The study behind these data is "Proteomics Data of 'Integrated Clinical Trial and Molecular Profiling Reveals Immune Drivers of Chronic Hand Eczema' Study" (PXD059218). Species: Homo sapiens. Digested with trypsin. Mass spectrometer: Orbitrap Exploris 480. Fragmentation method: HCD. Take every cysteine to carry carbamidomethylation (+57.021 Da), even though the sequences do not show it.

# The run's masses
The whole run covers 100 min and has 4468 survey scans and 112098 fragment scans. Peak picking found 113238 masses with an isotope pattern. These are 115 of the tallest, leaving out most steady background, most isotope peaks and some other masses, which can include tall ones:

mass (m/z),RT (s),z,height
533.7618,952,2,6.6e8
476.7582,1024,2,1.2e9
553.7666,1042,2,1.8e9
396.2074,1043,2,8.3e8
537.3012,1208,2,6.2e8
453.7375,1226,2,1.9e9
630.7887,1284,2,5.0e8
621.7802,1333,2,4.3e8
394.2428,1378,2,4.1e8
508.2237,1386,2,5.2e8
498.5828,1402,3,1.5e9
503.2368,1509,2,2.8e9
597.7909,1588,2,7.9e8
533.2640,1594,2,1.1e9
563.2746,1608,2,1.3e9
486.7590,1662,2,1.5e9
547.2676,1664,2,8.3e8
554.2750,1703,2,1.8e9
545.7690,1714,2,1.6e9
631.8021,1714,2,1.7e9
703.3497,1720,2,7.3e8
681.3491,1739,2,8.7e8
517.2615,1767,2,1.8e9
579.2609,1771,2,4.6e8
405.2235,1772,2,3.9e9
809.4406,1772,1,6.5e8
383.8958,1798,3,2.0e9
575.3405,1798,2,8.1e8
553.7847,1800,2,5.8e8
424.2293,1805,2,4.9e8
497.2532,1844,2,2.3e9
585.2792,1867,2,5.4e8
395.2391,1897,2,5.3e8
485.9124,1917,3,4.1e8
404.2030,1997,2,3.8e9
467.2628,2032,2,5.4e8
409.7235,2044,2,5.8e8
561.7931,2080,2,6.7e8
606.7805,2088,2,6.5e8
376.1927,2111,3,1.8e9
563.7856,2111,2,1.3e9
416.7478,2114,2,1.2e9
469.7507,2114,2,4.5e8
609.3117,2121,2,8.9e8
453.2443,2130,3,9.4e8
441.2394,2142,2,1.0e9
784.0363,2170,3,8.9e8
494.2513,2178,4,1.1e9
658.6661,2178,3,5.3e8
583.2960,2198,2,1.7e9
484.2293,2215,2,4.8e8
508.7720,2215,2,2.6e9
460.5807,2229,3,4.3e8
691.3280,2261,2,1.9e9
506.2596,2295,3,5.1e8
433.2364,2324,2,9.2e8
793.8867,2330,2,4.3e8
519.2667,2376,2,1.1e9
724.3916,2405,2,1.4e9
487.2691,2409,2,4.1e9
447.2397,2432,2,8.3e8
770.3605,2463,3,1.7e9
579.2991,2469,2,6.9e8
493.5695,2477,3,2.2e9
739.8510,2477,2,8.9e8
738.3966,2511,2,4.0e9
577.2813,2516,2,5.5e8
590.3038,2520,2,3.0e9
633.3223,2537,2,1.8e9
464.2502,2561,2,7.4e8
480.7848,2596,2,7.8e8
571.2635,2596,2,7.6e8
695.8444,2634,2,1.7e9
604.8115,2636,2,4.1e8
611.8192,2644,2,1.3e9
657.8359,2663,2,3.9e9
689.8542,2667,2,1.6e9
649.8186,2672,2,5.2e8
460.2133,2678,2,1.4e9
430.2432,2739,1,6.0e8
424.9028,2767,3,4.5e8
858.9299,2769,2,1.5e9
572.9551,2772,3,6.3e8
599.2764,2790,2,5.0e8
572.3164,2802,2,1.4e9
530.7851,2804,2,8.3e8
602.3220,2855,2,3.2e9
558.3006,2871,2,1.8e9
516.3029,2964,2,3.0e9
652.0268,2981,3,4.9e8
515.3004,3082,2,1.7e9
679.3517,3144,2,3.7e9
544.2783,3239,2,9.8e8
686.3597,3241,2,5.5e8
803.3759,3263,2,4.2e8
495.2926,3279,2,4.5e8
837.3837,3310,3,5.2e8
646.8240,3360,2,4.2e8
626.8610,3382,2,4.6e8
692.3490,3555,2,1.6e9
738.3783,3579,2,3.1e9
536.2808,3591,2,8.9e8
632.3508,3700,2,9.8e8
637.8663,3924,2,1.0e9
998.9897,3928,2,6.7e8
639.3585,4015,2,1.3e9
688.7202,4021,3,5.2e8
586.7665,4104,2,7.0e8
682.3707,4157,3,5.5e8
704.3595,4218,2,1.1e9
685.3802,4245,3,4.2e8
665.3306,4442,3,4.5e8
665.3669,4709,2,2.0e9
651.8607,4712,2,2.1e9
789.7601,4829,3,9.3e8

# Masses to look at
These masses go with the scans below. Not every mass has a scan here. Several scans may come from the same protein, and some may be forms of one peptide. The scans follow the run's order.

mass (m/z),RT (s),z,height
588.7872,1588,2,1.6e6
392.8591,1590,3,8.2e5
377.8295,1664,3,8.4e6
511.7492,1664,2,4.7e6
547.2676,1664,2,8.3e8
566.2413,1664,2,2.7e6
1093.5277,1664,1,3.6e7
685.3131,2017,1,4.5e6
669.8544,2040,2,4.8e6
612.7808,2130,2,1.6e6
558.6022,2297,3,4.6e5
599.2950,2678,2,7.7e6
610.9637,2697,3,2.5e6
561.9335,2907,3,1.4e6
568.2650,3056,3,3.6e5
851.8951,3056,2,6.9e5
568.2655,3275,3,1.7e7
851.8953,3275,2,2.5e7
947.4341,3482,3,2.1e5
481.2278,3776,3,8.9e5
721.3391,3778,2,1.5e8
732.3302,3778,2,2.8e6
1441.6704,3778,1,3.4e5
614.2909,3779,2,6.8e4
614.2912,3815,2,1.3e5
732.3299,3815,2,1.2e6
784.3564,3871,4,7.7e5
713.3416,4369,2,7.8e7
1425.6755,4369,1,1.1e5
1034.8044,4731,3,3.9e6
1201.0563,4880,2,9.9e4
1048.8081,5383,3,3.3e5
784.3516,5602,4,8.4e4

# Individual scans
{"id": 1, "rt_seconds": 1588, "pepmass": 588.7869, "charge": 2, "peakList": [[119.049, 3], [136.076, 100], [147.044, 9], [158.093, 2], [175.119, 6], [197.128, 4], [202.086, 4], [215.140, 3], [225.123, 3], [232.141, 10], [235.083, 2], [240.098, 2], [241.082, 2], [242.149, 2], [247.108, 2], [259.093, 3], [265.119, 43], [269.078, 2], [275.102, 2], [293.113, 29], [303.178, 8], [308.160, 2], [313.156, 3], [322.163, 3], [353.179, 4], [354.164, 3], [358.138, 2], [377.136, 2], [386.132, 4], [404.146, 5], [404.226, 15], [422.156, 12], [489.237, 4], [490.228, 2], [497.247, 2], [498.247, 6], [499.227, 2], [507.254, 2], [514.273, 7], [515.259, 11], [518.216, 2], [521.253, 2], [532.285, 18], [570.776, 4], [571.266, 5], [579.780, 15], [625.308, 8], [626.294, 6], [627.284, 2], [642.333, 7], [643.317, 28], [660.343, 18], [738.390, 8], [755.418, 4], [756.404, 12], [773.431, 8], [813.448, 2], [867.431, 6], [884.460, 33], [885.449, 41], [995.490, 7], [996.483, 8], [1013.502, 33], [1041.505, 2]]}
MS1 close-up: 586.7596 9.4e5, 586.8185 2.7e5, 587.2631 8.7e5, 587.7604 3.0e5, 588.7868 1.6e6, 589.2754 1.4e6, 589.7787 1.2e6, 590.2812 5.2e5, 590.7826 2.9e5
Labelled peaks:
136.076: Y immonium
158.093: y1-NH3
175.119: y1
197.128: int(E[-18.0106]L-CO)
225.123: int(E[-18.0106]L)
232.141: y2
241.082: int(EE[-18.0106])
242.149: int(LQ)
265.119: a2
275.102: b2-H2O
293.113: b2
303.178: y3
322.163: y6-NH3++
353.179: int(E[-18.0106]LQ)
354.164: int(EE[-18.0106]L)
386.132: b3-H2O
404.146: b3
404.226: y4
498.247: y9-H2O++
507.254: y9++
514.273: y5-H2O
515.259: y5-NH3
532.285: y5
579.780: p-H2O++
627.284: b5-H2O
642.333: y6-H2O
643.317: y6-NH3
660.343: y6
755.418: y7-H2O
756.404: y7-NH3
773.431: y7
867.431: y8-NH3
884.460: y8
995.490: y9-H2O
996.483: y9-NH3
1013.502: y9
Peptide call: YEE[-18.0106]LQQTAGR
Reliability: 0.85
From: Keratin, type II cytoskeletal 5 (KRT5, P13647) (or a close relative)

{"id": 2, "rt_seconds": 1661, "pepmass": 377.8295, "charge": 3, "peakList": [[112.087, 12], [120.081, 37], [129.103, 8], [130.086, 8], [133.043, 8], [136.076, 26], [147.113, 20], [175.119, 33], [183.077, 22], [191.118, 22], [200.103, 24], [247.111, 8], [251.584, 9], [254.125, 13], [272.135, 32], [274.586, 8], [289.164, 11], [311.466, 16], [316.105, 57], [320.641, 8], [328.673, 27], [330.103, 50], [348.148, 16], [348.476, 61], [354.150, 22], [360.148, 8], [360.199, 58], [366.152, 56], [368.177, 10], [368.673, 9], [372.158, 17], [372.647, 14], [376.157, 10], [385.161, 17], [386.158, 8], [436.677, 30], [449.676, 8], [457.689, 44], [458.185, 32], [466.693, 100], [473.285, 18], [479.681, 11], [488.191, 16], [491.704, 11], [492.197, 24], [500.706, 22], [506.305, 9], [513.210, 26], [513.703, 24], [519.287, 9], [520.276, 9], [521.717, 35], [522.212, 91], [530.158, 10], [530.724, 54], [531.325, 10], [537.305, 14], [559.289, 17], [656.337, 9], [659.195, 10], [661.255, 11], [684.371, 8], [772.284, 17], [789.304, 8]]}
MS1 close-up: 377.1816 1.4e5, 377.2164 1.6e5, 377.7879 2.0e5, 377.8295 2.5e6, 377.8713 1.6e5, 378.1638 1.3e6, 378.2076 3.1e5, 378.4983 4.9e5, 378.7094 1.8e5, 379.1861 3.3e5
Labelled peaks:
112.087: R-NH3 immonium
136.076: Y immonium
175.119: y1
183.077: b2-NH3
200.103: b2
272.135: y2-NH3
289.164: y2
311.466: y7+++
320.641: y5++
354.150: y8+++
360.199: y3
372.158: p-NH3+++
376.157: y6-H2O++
385.161: y6++
457.689: y7-H2O++
458.185: y7-NH3++
466.693: y7++
473.285: y4
521.717: y8-H2O++
522.212: y8-NH3++
530.724: y8++
659.195: b5
772.284: b6
Peptide call: AQYEEIANR + a calcium ion in place of two protons (+37.947 Da) (site open)
Reliability: 0.90
From: Keratin, type II cytoskeletal 5 (KRT5, P13647) (or a close relative)

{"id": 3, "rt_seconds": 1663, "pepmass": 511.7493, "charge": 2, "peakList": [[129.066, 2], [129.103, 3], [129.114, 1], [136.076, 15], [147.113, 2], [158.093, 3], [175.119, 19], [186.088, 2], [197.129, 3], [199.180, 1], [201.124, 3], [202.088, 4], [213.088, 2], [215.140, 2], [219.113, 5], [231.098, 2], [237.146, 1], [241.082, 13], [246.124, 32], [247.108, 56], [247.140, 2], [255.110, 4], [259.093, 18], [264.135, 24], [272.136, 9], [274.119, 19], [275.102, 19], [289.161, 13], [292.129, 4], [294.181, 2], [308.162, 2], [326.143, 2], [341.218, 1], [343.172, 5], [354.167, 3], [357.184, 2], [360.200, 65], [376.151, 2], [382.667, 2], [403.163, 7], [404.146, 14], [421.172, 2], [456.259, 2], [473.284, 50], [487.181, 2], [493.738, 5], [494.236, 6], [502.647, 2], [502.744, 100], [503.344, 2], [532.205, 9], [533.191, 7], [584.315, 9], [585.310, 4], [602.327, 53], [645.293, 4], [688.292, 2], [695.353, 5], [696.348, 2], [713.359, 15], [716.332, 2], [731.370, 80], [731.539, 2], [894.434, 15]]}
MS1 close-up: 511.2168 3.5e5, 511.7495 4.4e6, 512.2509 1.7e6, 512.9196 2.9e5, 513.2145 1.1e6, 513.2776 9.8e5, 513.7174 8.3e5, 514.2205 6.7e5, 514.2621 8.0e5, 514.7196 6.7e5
Relative to scan 2, this peptide measures about 108.98 Da lighter. The two peak together, so the shorter may have broken off the longer in the ion source. The peaks in common include scan 2's y1, y2, y3 and y4.
Labelled peaks:
129.114: R immonium
136.076: Y immonium
158.093: y1-NH3
175.119: y1
186.088: int(AN)
231.098: int(EE-CO)
237.146: y4++
241.082: int(EE-H2O)
259.093: int(EE)
264.135: a2
272.136: y2-NH3
274.119: b2-H2O
275.102: b2-NH3
289.161: y2
292.129: b2
343.172: y3-NH3
357.184: y6-H2O++
360.200: y3
403.163: b3-H2O
404.146: b3-NH3
421.172: b3
456.259: y4-NH3
473.284: y4
502.744: p-H2O++
532.205: b4-H2O
533.191: b4-NH3
584.315: y5-H2O
602.327: y5
645.293: b5-H2O
713.359: y6-H2O
716.332: b6-H2O
731.370: y6
894.434: y7
Peptide call: QYEEIANR
Reliability: 0.99
From: Keratin, type II cytoskeletal 5 (KRT5, P13647) (or a close relative)

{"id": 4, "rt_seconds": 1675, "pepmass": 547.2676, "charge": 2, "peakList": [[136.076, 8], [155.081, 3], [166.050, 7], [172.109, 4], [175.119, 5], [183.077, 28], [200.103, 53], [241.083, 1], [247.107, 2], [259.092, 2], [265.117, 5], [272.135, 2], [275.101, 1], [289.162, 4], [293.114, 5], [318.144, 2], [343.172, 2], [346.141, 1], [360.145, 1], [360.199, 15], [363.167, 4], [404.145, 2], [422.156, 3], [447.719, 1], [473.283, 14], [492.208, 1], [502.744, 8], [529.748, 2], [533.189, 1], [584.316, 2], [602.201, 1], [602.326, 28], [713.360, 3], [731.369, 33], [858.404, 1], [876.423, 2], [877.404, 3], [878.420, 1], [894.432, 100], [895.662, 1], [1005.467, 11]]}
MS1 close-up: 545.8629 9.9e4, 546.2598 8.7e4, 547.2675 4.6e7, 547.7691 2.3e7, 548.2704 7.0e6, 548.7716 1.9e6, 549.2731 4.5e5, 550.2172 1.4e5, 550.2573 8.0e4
Relative to scan 2, the neutral mass is about 37.95 Da lighter. The peaks in common include that scan's b2, y1, y2, y3 and y4. Shifted by that mass, divided by the ion's charge: that scan's y7++ to 447.719.
Labelled peaks:
136.076: Y immonium
172.109: a2
175.119: y1
183.077: b2-NH3
200.103: b2
241.083: int(EE-H2O)
259.092: int(EE)
265.117: int(YE-CO)
272.135: y2-NH3
275.101: int(YE-H2O)
289.162: y2
293.114: int(YE)
343.172: y3-NH3
346.141: b3-NH3
360.199: y3
363.167: b3
404.145: int(YEE-H2O)
422.156: int(YEE)
447.719: y7++
473.283: y4
492.208: b4
502.744: y8-H2O++
584.316: y5-H2O
602.326: y5
713.360: y6-H2O
731.369: y6
876.423: y7-H2O
877.404: y7-NH3
894.432: y7
1005.467: y8-NH3
Peptide call: AQYEEIANR
Reliability: 0.99
From: Keratin, type II cytoskeletal 5 (KRT5, P13647) (or a close relative)

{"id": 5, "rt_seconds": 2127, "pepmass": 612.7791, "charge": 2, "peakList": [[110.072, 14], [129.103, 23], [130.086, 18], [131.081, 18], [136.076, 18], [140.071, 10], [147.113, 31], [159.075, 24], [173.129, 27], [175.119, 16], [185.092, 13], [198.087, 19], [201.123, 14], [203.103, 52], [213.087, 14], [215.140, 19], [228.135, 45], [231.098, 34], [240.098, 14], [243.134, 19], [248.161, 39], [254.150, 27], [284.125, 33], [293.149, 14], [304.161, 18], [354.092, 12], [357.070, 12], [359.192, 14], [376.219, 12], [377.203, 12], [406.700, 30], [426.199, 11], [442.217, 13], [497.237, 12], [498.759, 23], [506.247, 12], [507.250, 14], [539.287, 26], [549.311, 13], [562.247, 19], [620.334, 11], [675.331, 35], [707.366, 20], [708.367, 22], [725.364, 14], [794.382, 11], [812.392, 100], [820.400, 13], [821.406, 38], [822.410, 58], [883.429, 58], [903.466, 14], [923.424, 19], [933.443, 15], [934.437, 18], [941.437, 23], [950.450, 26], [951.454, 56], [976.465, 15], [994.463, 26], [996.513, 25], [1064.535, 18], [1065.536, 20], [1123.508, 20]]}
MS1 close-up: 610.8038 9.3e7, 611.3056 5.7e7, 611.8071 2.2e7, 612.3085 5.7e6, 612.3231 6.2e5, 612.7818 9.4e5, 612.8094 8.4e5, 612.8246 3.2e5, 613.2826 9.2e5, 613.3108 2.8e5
Labelled peaks:
129.103: y1-H2O
130.086: y1-NH3
136.076: Y immonium
147.113: y1
203.103: a2
213.087: b2-H2O
231.098: b2
248.161: y2
284.125: b3-H2O
359.192: y3-NH3
376.219: y3
406.700: y6++
539.287: y4
725.364: y5
794.382: y6-H2O
812.392: y6
923.424: y7
976.465: y8-H2O
994.463: y8
1123.508: y9
Peptide call: TEAE[-18.0106]SWYQTK
Reliability: 0.30
Other candidates: TE[-18.0106]AESWYQTK (0.10); T[-18.0106]EAESWYQTK (0.05)
Same sequence; the site is what is uncertain.
From: Keratin, type II cytoskeletal 5 (KRT5, P13647) (or a close relative), if the peptide is right

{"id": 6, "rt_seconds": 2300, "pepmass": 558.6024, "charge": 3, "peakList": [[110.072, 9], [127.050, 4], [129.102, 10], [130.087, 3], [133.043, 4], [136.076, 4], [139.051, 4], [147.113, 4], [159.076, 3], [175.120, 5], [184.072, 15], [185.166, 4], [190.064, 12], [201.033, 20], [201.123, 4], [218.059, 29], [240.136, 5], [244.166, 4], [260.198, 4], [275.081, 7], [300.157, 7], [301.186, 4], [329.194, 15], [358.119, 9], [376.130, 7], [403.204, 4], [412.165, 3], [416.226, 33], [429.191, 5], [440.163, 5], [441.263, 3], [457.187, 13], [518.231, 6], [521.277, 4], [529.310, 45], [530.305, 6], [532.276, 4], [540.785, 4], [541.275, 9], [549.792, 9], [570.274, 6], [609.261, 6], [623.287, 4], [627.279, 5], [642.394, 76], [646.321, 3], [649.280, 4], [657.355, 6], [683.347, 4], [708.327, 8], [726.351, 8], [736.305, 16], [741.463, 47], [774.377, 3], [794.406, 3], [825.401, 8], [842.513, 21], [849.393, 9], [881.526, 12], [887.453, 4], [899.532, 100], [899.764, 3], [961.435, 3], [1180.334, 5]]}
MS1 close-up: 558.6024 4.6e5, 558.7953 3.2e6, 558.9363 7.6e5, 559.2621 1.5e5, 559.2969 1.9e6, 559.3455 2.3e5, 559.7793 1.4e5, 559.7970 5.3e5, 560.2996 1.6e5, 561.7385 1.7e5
Labelled peaks:
110.072: H immonium
175.120: y1
403.204: y3
518.231: y4
609.261: b6-H2O
627.279: b6
649.280: y5
708.327: b7-H2O
726.351: b7
736.305: y6
825.401: b8
849.393: y7
Peptide call: HVSDTSVVLSMDNNR
Reliability: 0.90
From: Keratin, type II cytoskeletal 5 (KRT5, P13647) (or a close relative)

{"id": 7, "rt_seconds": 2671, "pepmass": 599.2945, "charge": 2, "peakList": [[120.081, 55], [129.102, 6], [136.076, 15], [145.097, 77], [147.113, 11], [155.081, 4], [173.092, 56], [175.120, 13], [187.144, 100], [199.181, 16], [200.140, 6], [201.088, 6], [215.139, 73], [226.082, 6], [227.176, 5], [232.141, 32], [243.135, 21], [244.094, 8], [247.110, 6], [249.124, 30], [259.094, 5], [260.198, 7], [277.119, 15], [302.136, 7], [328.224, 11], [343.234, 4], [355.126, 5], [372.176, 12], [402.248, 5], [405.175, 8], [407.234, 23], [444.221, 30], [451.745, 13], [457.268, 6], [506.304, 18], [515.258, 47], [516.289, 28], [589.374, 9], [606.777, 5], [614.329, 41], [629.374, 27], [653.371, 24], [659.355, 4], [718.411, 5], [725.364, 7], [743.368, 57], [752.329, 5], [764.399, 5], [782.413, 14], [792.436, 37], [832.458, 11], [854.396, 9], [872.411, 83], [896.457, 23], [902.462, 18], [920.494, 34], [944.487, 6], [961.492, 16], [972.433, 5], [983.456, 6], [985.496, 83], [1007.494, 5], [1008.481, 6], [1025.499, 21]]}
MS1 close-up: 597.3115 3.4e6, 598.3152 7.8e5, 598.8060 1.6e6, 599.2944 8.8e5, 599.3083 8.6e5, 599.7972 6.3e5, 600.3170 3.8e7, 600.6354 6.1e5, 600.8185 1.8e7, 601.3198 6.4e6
Labelled peaks:
120.081: F immonium
129.102: y1-H2O
145.097: a2
147.113: y1
155.081: b2-H2O
173.092: b2
260.198: y2
302.136: b3
343.234: y3-CH4SO
407.234: y3
506.304: y4
589.374: y5-CH4SO
653.371: y5
718.411: y6-CH4SO
764.399: y6-H2O
782.413: y6
832.458: y7-CH4SO
896.457: y7
1007.494: y8-H2O
1008.481: y8-NH3
1025.499: y8
Peptide call: TAENEFVM[+15.9949]LK
Reliability: 0.99
From: Keratin, type II cytoskeletal 5 (KRT5, P13647) (or a close relative)

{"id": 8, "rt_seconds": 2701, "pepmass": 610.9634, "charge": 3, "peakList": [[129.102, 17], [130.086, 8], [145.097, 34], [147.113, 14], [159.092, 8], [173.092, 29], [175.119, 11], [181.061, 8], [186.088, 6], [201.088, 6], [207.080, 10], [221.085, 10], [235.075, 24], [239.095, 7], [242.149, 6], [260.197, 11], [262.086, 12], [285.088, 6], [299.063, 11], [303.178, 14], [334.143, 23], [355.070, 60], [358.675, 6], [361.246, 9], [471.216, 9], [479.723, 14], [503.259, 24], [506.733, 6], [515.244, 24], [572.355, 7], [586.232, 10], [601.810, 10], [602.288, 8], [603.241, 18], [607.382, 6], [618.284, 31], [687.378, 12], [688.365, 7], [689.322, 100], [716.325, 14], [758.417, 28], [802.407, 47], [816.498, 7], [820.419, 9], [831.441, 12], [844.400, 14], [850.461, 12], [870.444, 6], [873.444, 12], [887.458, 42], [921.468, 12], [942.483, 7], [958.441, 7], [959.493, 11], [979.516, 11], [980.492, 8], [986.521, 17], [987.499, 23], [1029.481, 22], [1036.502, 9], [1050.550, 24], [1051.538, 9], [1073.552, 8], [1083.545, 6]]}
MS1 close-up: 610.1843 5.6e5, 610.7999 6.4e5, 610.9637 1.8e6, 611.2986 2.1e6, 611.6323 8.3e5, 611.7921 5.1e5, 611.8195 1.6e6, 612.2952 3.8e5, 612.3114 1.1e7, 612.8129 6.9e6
Labelled peaks:
175.119: y1
303.178: y2
358.675: b6++
471.216: b8-NH3++
479.723: b8++
503.259: y4
506.733: b9-NH3++
515.244: b9++
586.232: b5-NH3
618.284: y5
689.322: y6
802.407: y7
844.400: b7
873.444: y8
958.441: b8
1029.481: b9
Peptide call: KQ[+0.9840]CANLQNAIADAEQR
Reliability: 0.50
Other candidates: KQCAN[+0.9840]LQNAIADAEQR (0.50)
Same sequence; the site is what is uncertain.
From: Keratin, type II cytoskeletal 5 (KRT5, P13647) (or a close relative)

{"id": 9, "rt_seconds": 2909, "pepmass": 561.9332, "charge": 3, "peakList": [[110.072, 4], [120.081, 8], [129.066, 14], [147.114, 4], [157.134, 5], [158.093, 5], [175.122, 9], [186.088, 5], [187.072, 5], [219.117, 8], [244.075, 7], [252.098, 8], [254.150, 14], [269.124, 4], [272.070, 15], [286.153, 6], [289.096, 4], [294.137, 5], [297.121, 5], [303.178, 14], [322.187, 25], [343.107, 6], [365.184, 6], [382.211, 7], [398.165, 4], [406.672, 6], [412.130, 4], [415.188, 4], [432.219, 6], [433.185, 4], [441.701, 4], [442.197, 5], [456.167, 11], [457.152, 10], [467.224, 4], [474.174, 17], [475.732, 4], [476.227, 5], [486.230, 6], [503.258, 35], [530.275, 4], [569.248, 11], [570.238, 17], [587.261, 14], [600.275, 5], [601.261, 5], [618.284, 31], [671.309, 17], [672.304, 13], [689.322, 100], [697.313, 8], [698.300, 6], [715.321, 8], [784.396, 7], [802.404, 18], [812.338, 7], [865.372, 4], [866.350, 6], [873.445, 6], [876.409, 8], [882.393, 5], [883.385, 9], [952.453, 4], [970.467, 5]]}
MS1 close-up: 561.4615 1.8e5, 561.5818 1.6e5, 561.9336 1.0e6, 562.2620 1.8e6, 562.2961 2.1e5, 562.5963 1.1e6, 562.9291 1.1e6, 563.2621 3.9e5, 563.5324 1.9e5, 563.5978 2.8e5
Labelled peaks: no assignments
Peptide call: no reliable match

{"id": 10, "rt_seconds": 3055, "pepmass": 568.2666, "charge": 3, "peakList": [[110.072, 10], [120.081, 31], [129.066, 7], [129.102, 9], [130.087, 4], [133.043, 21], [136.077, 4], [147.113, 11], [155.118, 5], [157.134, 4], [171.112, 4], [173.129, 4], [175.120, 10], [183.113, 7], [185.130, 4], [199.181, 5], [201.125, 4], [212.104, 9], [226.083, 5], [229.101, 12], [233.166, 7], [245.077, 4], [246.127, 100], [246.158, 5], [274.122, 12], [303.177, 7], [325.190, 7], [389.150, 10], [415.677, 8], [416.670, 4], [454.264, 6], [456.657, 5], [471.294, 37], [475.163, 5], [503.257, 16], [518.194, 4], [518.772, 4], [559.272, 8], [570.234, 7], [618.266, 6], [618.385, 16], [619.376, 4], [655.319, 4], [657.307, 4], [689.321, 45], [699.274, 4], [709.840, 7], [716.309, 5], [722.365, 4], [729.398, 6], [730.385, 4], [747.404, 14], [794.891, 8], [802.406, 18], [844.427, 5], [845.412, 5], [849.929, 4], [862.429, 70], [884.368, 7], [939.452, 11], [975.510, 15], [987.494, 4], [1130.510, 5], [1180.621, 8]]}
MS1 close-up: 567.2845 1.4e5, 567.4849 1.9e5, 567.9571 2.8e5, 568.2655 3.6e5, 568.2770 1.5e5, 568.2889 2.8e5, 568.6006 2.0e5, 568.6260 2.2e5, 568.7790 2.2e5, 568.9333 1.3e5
Labelled peaks:
133.043: C(cam) immonium
175.120: y1
303.177: y2
475.163: b4
503.257: y4
570.234: b5-H2O
689.321: y6
699.274: b6-NH3
716.309: b6
802.406: y7
884.368: b8-NH3
987.494: y9
Peptide call: QCAN[+0.9840]LQNAIADAEQR
Reliability: 0.95
From: Keratin, type II cytoskeletal 5 (KRT5, P13647) (or a close relative)

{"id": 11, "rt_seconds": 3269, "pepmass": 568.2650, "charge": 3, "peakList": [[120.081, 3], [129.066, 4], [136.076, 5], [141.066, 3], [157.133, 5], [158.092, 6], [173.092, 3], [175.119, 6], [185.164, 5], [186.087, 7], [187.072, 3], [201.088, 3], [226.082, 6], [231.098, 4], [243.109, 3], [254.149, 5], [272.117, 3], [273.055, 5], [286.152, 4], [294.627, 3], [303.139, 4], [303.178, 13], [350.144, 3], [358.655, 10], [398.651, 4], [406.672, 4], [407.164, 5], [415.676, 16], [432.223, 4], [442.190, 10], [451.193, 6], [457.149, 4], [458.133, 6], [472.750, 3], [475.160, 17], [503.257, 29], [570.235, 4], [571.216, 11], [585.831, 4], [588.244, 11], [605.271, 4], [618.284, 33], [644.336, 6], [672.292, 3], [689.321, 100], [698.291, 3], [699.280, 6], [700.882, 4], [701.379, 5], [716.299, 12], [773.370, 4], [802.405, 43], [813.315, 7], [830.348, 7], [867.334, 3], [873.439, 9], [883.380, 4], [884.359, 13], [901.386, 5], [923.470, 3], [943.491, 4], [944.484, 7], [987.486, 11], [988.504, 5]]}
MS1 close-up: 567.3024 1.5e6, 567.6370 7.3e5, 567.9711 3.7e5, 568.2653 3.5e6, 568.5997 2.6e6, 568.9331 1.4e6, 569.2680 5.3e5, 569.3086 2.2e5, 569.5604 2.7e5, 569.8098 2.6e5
The same precursor as scan 10, but 4 min later. The peaks in common include that scan's b4, b6, y1, y2, y4, y6, y7 and y9.
Labelled peaks:
158.092: y1-NH3
173.092: int(AE-CO)
175.119: y1
186.087: int(NA)
187.072: int(AN[+0.9840])
201.088: int(AE)
243.109: int(QN)
286.152: y2-NH3
303.178: y2
432.223: y3
457.149: b4-H2O
458.133: b4-NH3
475.160: b4
503.257: y4
570.235: b5-H2O
571.216: b5-NH3
588.244: b5
618.284: y5
672.292: y6-NH3
689.321: y6
698.291: b6-H2O
699.280: b6-NH3
716.299: b6
802.405: y7
813.315: b7-NH3
830.348: b7
873.439: y8
883.380: b8-H2O
884.359: b8-NH3
901.386: b8
987.486: y9
Peptide call: QCAN[+0.9840]LQNAIADAEQR
Reliability: 0.95
From: Keratin, type II cytoskeletal 5 (KRT5, P13647) (or a close relative)

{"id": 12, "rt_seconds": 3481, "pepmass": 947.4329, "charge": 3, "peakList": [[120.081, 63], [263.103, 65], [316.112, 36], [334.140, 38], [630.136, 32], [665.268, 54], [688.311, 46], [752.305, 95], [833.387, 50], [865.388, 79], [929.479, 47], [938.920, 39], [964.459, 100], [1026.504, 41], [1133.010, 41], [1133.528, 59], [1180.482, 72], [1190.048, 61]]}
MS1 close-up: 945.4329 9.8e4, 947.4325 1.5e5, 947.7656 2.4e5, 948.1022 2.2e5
Labelled peaks:
120.081: F immonium
263.103: b2
316.112: int(DAE)
334.140: b3
665.268: y5
752.305: y6
865.388: y7
938.920: b17++
964.459: y8
1133.010: y20++
1133.528: y10-NH3
Peptide call: FDAELSQMQTHVSDTSVVLSM[+15.9949]DNNR
Reliability: 0.90
From: Keratin, type II cytoskeletal 5 (KRT5, P13647) (or a close relative)

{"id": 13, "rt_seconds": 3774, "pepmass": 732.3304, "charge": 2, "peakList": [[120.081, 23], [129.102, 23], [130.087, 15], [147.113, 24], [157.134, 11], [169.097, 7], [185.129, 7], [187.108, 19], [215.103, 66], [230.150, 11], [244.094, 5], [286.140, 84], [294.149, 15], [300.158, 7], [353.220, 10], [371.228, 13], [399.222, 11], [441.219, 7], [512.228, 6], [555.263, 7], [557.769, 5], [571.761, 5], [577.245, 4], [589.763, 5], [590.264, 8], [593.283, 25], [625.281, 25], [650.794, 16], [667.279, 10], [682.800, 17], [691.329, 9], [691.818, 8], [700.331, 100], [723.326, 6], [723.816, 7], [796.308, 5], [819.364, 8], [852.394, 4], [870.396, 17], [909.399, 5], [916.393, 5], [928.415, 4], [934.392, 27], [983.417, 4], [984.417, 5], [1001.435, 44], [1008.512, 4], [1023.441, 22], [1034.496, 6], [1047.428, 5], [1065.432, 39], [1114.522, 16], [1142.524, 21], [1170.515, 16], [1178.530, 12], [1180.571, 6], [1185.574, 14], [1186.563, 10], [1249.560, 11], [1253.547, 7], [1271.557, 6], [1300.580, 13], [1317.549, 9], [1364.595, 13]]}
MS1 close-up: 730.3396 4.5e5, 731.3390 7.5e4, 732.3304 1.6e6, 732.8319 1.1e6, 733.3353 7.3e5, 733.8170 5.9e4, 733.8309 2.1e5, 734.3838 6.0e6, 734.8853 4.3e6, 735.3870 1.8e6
Labelled peaks:
120.081: F immonium
129.102: y1-H2O
130.087: y1-NH3
147.113: y1
157.134: int(AL-CO)
185.129: int(AL)
187.108: a2
215.103: b2
230.150: y2-CH4SO
286.140: b3
294.149: y2
300.158: int(DAL)
371.228: a4
399.222: b4
441.219: y3
555.263: y4
589.763: y9++
593.283: y10-CH4SO++
625.281: y10++
650.794: y11-CH4SO++
682.800: y11++
700.331: p-CH4SO++
723.326: p-H2O++
723.816: p-NH3++
796.308: b7
819.364: y6
870.396: y7-CH4SO
909.399: b8
916.393: y7-H2O
934.392: y7
1001.435: y8-CH4SO
1023.441: b9
1047.428: y8-H2O
1065.432: y8
1114.522: y9-CH4SO
1142.524: a10
1170.515: b10
1178.530: y9
1249.560: y10
1253.547: b11-CH4SO
1300.580: y11-CH4SO
1317.549: b11
1364.595: y11
Peptide call: VDALMDEINFM[+15.9949]K, carrying a sodium ion in place of a proton (+21.982 Da) at an undetermined site
Reliability: 0.90
From: Keratin, type II cytoskeletal 5 (KRT5, P13647) (or a close relative)

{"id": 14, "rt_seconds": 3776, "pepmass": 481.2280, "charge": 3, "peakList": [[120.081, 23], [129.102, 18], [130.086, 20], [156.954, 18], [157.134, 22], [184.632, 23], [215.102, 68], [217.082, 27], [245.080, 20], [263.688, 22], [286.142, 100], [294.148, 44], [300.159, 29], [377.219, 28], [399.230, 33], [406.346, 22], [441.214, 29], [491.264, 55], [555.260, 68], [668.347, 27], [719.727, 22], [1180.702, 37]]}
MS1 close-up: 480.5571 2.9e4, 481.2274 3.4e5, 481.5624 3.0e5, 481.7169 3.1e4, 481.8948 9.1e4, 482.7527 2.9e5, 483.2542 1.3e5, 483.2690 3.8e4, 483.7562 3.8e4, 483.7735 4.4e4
Relative to scan 13, the neutral mass is about 21.98 Da lighter. The peaks in common include scan 13's b2, b3, b4, y2, y3 and y4.
Labelled peaks:
120.081: F immonium
129.102: y1-H2O
130.086: y1-NH3
215.102: b2
286.142: b3
294.148: y2
377.219: y3-CH4SO
399.230: b4
441.214: y3
491.264: y4-CH4SO
555.260: y4
668.347: y5
Peptide call: VDALMDEINFM[+15.9949]K
Reliability: 0.99
From: Keratin, type II cytoskeletal 5 (KRT5, P13647) (or a close relative)

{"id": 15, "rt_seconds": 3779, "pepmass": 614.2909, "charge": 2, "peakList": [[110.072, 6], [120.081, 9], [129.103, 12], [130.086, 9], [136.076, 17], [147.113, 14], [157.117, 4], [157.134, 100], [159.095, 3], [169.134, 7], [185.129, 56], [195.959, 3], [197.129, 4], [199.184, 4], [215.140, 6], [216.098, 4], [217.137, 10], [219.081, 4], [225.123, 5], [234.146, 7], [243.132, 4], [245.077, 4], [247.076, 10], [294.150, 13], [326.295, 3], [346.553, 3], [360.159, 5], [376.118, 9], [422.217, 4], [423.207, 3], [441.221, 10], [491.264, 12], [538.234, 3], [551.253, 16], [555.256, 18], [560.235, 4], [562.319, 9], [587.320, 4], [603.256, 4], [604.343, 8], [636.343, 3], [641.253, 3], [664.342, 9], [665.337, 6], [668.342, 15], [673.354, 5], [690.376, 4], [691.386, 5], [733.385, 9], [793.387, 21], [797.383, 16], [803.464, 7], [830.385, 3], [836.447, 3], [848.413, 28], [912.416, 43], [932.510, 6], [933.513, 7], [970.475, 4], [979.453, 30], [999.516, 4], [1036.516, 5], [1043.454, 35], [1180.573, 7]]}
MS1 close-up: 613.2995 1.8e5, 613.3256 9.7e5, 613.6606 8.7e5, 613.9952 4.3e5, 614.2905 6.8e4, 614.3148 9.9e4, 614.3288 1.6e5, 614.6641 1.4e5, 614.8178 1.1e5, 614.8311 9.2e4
Relative to scan 14, this peptide measures about 214.09 Da lighter. Shared peaks include that scan's y2, y3, y4 and y5. Shifted by that mass: that scan's b4 to 185.129 (b2 here).
Labelled peaks:
120.081: F immonium
129.103: y1-H2O
130.086: y1-NH3
147.113: y1
157.134: a2
185.129: b2
215.140: int(EI-CO)
219.081: int(MD-CO)
225.123: int(EI-H2O)
243.132: int(EI)
245.077: int(DE)
247.076: int(MD)
294.150: y2
360.159: int(LMD)
376.118: int(MDE)
423.207: y3-H2O
441.221: y3
491.264: y4-CH4SO
538.234: y4-NH3
555.256: y4
560.235: b5
604.343: y5-CH4SO
668.342: y5
733.385: y6-CH4SO
797.383: y6
848.413: y7-CH4SO
912.416: y7
979.453: y8-CH4SO
1043.454: y8
Peptide call: ALMDEINFM[+15.9949]K
Reliability: 0.99
From: Keratin, type II cytoskeletal 5 (KRT5, P13647) (or a close relative)

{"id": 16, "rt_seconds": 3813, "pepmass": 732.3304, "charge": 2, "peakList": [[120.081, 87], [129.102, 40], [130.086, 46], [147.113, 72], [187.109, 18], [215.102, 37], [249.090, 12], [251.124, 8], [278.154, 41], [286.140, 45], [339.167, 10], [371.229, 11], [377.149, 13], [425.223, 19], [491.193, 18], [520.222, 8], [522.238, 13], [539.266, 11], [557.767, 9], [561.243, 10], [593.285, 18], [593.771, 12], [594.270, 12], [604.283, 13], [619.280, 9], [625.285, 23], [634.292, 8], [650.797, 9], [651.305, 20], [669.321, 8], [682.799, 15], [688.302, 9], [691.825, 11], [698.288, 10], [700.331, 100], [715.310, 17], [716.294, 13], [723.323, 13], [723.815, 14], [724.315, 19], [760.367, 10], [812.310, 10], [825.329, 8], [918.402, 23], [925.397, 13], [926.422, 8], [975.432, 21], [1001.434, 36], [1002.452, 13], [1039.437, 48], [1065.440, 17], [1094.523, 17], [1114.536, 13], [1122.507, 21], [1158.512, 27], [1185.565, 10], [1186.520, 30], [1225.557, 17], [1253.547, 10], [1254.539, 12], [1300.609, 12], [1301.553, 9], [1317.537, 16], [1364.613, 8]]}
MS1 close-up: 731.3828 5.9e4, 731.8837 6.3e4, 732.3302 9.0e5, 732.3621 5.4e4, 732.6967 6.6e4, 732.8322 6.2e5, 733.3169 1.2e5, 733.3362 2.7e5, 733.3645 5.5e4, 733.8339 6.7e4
The same precursor as scan 13. A modification may sit on another residue here, which would move the fragments between the two sites. The peaks in common include scan 13's b2, b3, b11, y1, y8, y10++ and y11++.
Labelled peaks:
120.081: F immonium
129.102: y1-H2O
130.086: y1-NH3
147.113: y1
187.109: a2
215.102: b2
278.154: y2
286.140: b3
425.223: y3
522.238: y4-NH3
539.266: y4
593.285: y10-CH4SO++
625.285: y10++
650.797: y11-CH4SO++
682.799: y11++
700.331: p-CH4SO++
723.323: p-H2O++
723.815: p-NH3++
724.315: p-NH3++ M+1
812.310: b7
918.402: y7
925.397: b8
1001.434: y8-CH4SO
1039.437: b9
1065.440: y8
1122.507: b10-CH4SO
1158.512: a10
1185.565: y10-CH4SO
1186.520: b10
1253.547: b11-CH4SO
1317.537: b11
Peptide call: VDALM[+15.9949]DEINFMK with a sodium ion in place of a proton (+21.982 Da); the site is not settled
Reliability: 0.90
From: Keratin, type II cytoskeletal 5 (KRT5, P13647) (or a close relative)

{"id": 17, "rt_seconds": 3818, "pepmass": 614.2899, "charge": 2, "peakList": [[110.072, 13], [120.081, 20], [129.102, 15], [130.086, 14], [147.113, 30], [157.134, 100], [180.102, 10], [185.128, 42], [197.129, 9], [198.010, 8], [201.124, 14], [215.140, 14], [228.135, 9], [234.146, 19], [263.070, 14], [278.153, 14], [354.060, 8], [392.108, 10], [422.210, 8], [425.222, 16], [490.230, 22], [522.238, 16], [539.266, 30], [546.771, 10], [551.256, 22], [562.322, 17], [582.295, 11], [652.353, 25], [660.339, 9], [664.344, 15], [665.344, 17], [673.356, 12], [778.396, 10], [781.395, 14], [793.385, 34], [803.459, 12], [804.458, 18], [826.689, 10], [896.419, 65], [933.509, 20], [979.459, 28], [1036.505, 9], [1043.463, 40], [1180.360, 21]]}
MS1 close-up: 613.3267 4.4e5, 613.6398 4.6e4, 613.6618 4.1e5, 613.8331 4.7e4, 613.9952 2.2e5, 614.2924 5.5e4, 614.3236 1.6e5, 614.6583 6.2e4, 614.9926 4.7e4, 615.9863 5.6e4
Same precursor as scan 15. A modification may sit on another residue here, which would move the fragments between the two sites. Shared peaks include that scan's b2, y1 and y8.
Labelled peaks:
120.081: F immonium
129.102: y1-H2O
130.086: y1-NH3
147.113: y1
157.134: a2
185.128: b2
228.135: int(IN)
263.070: int(M[+15.9949]D)
278.153: y2
425.222: y3
490.230: y8-CH4SO++
522.238: y8++
539.266: y4
582.295: p-CH4SO++
652.353: y5
781.395: y6
896.419: y7
979.459: y8-CH4SO
1043.463: y8
Peptide call: ALM[+15.9949]DEINFMK
Reliability: 0.99
From: Keratin, type II cytoskeletal 5 (KRT5, P13647) (or a close relative)

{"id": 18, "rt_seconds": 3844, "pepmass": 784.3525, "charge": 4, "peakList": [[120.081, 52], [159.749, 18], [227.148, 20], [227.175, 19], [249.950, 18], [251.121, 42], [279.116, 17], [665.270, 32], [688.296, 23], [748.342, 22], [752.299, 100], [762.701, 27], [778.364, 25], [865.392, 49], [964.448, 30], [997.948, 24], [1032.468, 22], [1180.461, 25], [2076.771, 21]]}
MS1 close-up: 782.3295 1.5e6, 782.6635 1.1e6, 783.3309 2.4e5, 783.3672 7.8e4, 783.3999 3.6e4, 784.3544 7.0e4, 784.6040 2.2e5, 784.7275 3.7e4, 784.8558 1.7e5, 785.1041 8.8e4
Compared with scan 12, this peptide measures about 294.10 Da heavier. Shared peaks include scan 12's y5, y6, y7 and y8.
Labelled peaks:
120.081: F immonium
251.121: a2
279.116: b2
665.270: y5
688.296: y6-CH4SO
752.299: y6
865.392: y7
964.448: y8
Peptide call: MFFDAELSQM[+15.9949]QTHVSDTSVVLSM[+15.9949]DNNR
Reliability: 0.60
From: Keratin, type II cytoskeletal 5 (KRT5, P13647) (or a close relative), if the peptide is right

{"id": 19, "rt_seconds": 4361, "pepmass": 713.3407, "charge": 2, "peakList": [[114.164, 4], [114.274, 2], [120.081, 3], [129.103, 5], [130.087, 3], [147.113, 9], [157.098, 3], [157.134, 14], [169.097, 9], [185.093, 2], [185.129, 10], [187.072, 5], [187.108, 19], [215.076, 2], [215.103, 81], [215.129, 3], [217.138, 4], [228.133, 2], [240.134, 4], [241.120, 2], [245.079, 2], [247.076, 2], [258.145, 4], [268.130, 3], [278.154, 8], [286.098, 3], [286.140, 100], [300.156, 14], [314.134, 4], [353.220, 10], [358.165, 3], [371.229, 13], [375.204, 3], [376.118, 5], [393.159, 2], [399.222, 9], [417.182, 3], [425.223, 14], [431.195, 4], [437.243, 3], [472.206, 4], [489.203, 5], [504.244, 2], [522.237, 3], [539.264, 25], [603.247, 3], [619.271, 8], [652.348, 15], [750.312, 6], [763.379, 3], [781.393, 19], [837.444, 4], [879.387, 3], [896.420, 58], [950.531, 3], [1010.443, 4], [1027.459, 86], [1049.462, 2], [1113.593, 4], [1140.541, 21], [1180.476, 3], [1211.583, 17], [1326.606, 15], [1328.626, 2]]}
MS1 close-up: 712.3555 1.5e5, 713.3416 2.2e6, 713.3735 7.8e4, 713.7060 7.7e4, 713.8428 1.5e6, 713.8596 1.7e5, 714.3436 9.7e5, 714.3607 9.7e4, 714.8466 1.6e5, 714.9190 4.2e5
Against scan 14, this peptide measures about 16.00 Da lighter. The peaks in common include that scan's b2, b3 and b4. Moved by the same mass: scan 14's y2 to 278.154, y3 to 425.223, y4 to 539.264, y5 to 652.348.
Labelled peaks:
120.081: F immonium
129.103: y1-H2O
130.087: y1-NH3
147.113: y1
157.134: int(AL-CO)
185.129: int(AL)
187.072: int(DA)
187.108: a2
215.103: b2
228.133: int(IN)
245.079: int(DE)
247.076: int(MD)
258.145: a3
268.130: b3-H2O
278.154: y2
286.140: b3
300.156: int(DAL)
371.229: a4
375.204: int(INF)
376.118: int(MDE)
393.159: int(NFM)
399.222: b4
425.223: y3
431.195: int(DALM)
472.206: int(DEIN)
489.203: int(LMDE)
504.244: int(EINF)
522.237: y4-NH3
539.264: y4
652.348: y5
763.379: y6-H2O
781.393: y6
879.387: y7-NH3
896.420: y7
1027.459: y8
1140.541: y9
1211.583: y10
1326.606: y11
Peptide call: VDALMDEINFMK
Reliability: 0.99
From: Keratin, type II cytoskeletal 5 (KRT5, P13647) (or a close relative)

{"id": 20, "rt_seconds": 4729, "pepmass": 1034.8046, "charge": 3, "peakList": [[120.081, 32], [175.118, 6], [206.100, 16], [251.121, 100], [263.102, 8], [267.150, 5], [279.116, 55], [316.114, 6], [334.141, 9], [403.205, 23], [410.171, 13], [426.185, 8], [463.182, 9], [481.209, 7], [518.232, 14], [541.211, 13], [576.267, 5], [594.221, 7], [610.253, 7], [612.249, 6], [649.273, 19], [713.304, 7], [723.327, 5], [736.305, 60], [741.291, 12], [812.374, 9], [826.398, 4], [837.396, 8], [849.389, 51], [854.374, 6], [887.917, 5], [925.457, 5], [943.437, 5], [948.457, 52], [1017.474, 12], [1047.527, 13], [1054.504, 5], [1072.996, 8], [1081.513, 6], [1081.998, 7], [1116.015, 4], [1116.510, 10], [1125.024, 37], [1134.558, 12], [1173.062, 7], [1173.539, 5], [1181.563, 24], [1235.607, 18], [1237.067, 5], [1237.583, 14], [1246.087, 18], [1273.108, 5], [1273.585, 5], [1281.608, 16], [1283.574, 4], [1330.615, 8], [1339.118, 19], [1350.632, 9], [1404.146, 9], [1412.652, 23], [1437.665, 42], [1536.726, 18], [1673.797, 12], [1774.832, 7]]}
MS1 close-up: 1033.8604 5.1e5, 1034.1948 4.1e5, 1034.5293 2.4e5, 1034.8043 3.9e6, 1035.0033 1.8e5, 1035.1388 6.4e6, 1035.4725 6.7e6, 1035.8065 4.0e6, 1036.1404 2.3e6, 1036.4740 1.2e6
Against scan 6, the neutral mass is about 1428.61 Da heavier. Shared peaks include scan 6's y1, y3, y4, y5, y6 and y7.
Labelled peaks:
120.081: F immonium
175.118: y1
251.121: a2
263.102: int(FD)
279.116: b2
316.114: int(DAE)
334.141: int(FDA)
403.205: y3
410.171: int(FFD)
426.185: b3
463.182: int(FDAE)
481.209: int(FFDA)
518.232: y4
541.211: b4
612.249: b5
649.273: y5
736.305: y6
741.291: b6
837.396: y15++
849.389: y7
854.374: b7
887.917: y16++
943.437: y17-NH3++
948.457: y8
1017.474: y18++
1047.527: y9
1072.996: y19-NH3++
1116.015: y20-H2O++
1116.510: y20-NH3++
1125.024: y20++
1134.558: y10
1181.563: y21++
1235.607: y11
1237.067: y22-H2O++
1246.087: y22++
1281.608: y23++
1339.118: y24++
1350.632: y12
1404.146: y25-NH3++
1412.652: y25++
1437.665: y13
1536.726: y14
1673.797: y15
1774.832: y16
Peptide call: MFFDAELSQMQTHVSDTSVVLSMDNNR
Reliability: 0.99
From: Keratin, type II cytoskeletal 5 (KRT5, P13647) (or a close relative)

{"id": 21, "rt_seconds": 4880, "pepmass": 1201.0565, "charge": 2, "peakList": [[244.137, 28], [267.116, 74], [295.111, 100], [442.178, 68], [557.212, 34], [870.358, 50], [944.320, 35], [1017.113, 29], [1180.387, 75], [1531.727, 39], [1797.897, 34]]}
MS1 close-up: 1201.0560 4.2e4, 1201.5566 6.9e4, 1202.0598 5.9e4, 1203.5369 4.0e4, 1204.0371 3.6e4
Labelled peaks:
267.116: a2
295.111: b2
442.178: b3
557.212: b4
870.358: b7
1531.727: y14
Peptide call: M[+15.9949]FFDAELSQMQTHVSDTSVVL
Reliability: 0.60
From: Keratin, type II cytoskeletal 5 (KRT5, P13647) (or a close relative), if the peptide is right

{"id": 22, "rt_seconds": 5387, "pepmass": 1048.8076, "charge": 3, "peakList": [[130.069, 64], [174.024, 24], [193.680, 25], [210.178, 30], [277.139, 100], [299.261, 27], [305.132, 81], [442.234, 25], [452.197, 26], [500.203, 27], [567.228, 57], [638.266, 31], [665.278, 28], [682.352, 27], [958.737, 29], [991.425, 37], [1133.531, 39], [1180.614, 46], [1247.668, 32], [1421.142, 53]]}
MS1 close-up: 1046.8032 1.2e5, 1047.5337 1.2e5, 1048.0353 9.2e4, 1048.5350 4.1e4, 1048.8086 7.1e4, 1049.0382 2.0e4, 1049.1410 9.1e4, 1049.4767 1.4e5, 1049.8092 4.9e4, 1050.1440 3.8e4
Labelled peaks:
130.069: a1
277.139: a2
305.132: b2
452.197: b3
567.228: b4
638.266: b5
1133.531: y10-NH3
Peptide call: [+26.0157]-MFFDAELSQMQTHVSDTSVVLSM[+15.9949]DNNR
Reliability: 0.30
Other candidates: [+26.0157]-MFFDAELSQM[+15.9949]QTHVSDTSVVLSMDNNR (0.10)
Same sequence; the site is what is uncertain.
From: Keratin, type II cytoskeletal 5 (KRT5, P13647) (or a close relative), if the peptide is right

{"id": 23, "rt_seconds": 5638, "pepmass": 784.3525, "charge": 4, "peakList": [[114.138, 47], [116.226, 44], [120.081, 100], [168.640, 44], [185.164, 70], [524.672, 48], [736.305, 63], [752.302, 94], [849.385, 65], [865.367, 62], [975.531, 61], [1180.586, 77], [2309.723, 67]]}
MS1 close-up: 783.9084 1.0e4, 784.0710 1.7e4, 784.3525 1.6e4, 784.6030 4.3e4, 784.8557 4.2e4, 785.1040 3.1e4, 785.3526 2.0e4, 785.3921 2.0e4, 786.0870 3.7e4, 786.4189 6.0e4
Labelled peaks:
120.081: F immonium
736.305: y6
849.385: y7
Peptide call: M[+15.9949]FFDAELSQM[+15.9949]QTHVSDTSVVLSMDNNR
Reliability: 0.60
From: Keratin, type II cytoskeletal 5 (KRT5, P13647) (or a close relative), if the peptide is right

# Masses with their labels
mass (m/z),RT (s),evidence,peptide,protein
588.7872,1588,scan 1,YEE[-18.0106]LQQTAGR,KRT5 (or a close relative)
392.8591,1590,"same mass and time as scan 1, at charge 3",YEE[-18.0106]LQQTAGR,KRT5 (or a close relative)
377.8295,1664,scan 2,AQYEEIANR + a calcium ion in place of two protons (+37.947 Da) (site open),KRT5 (or a close relative)
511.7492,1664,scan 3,QYEEIANR,KRT5 (or a close relative)
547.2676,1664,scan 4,AQYEEIANR,KRT5 (or a close relative)
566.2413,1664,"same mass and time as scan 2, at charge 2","AQYEEIANR and a calcium ion in place of two protons (+37.947 Da), position not fixed by the fragments",KRT5 (or a close relative)
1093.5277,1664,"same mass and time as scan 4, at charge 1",AQYEEIANR,KRT5 (or a close relative)
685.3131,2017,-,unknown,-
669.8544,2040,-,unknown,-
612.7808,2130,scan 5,TEAE[-18.0106]SWYQTK (only a guess),"KRT5 (or a close relative), if the peptide is right"
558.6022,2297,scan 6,HVSDTSVVLSMDNNR,KRT5 (or a close relative)
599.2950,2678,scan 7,TAENEFVM[+15.9949]LK,KRT5 (or a close relative)
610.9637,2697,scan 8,KQ[+0.9840]CANLQNAIADAEQR (site uncertain),KRT5 (or a close relative)
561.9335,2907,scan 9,unknown,-
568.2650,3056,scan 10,QCAN[+0.9840]LQNAIADAEQR,KRT5 (or a close relative)
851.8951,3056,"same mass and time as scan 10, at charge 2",QCAN[+0.9840]LQNAIADAEQR,KRT5 (or a close relative)
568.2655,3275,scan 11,QCAN[+0.9840]LQNAIADAEQR,KRT5 (or a close relative)
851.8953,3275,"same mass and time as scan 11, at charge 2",QCAN[+0.9840]LQNAIADAEQR,KRT5 (or a close relative)
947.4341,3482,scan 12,FDAELSQMQTHVSDTSVVLSM[+15.9949]DNNR,KRT5 (or a close relative)
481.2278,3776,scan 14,VDALMDEINFM[+15.9949]K,KRT5 (or a close relative)
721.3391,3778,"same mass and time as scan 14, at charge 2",VDALMDEINFM[+15.9949]K,KRT5 (or a close relative)
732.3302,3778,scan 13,"VDALMDEINFM[+15.9949]K and a sodium ion in place of a proton (+21.982 Da), position not fixed by the fragments",KRT5 (or a close relative)
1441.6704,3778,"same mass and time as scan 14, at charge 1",VDALMDEINFM[+15.9949]K,KRT5 (or a close relative)
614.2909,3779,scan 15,ALMDEINFM[+15.9949]K,KRT5 (or a close relative)
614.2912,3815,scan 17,ALM[+15.9949]DEINFMK,KRT5 (or a close relative)
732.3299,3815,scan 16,VDALM[+15.9949]DEINFMK + a sodium ion in place of a proton (+21.982 Da) (site open),KRT5 (or a close relative)
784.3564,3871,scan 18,MFFDAELSQM[+15.9949]QTHVSDTSVVLSM[+15.9949]DNNR (uncertain),"KRT5 (or a close relative), if the peptide is right"
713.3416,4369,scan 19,VDALMDEINFMK,KRT5 (or a close relative)
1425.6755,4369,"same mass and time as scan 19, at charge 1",VDALMDEINFMK,KRT5 (or a close relative)
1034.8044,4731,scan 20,MFFDAELSQMQTHVSDTSVVLSMDNNR,KRT5 (or a close relative)
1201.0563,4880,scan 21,M[+15.9949]FFDAELSQMQTHVSDTSVVL (uncertain),"KRT5 (or a close relative), if the peptide is right"
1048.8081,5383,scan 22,[+26.0157]-MFFDAELSQMQTHVSDTSVVLSM[+15.9949]DNNR (only a guess),"KRT5 (or a close relative), if the peptide is right"
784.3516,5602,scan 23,M[+15.9949]FFDAELSQM[+15.9949]QTHVSDTSVVLSMDNNR (uncertain),"KRT5 (or a close relative), if the peptide is right"

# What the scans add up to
- Scans 1, 2, 3, 4, 6, 7, 8, 10, 11, 12, 13, 14, 15, 16, 17, 19 and 20: 11 peptides of Keratin, type II cytoskeletal 5 (KRT5, P13647). These scans cover residues 267-276, 293-331, 344-352, 365-374 and 405-420 of its 590 residues. 1 of the peptides could also come from a close relative. Scans 5, 18, 21, 22 and 23 may belong here too.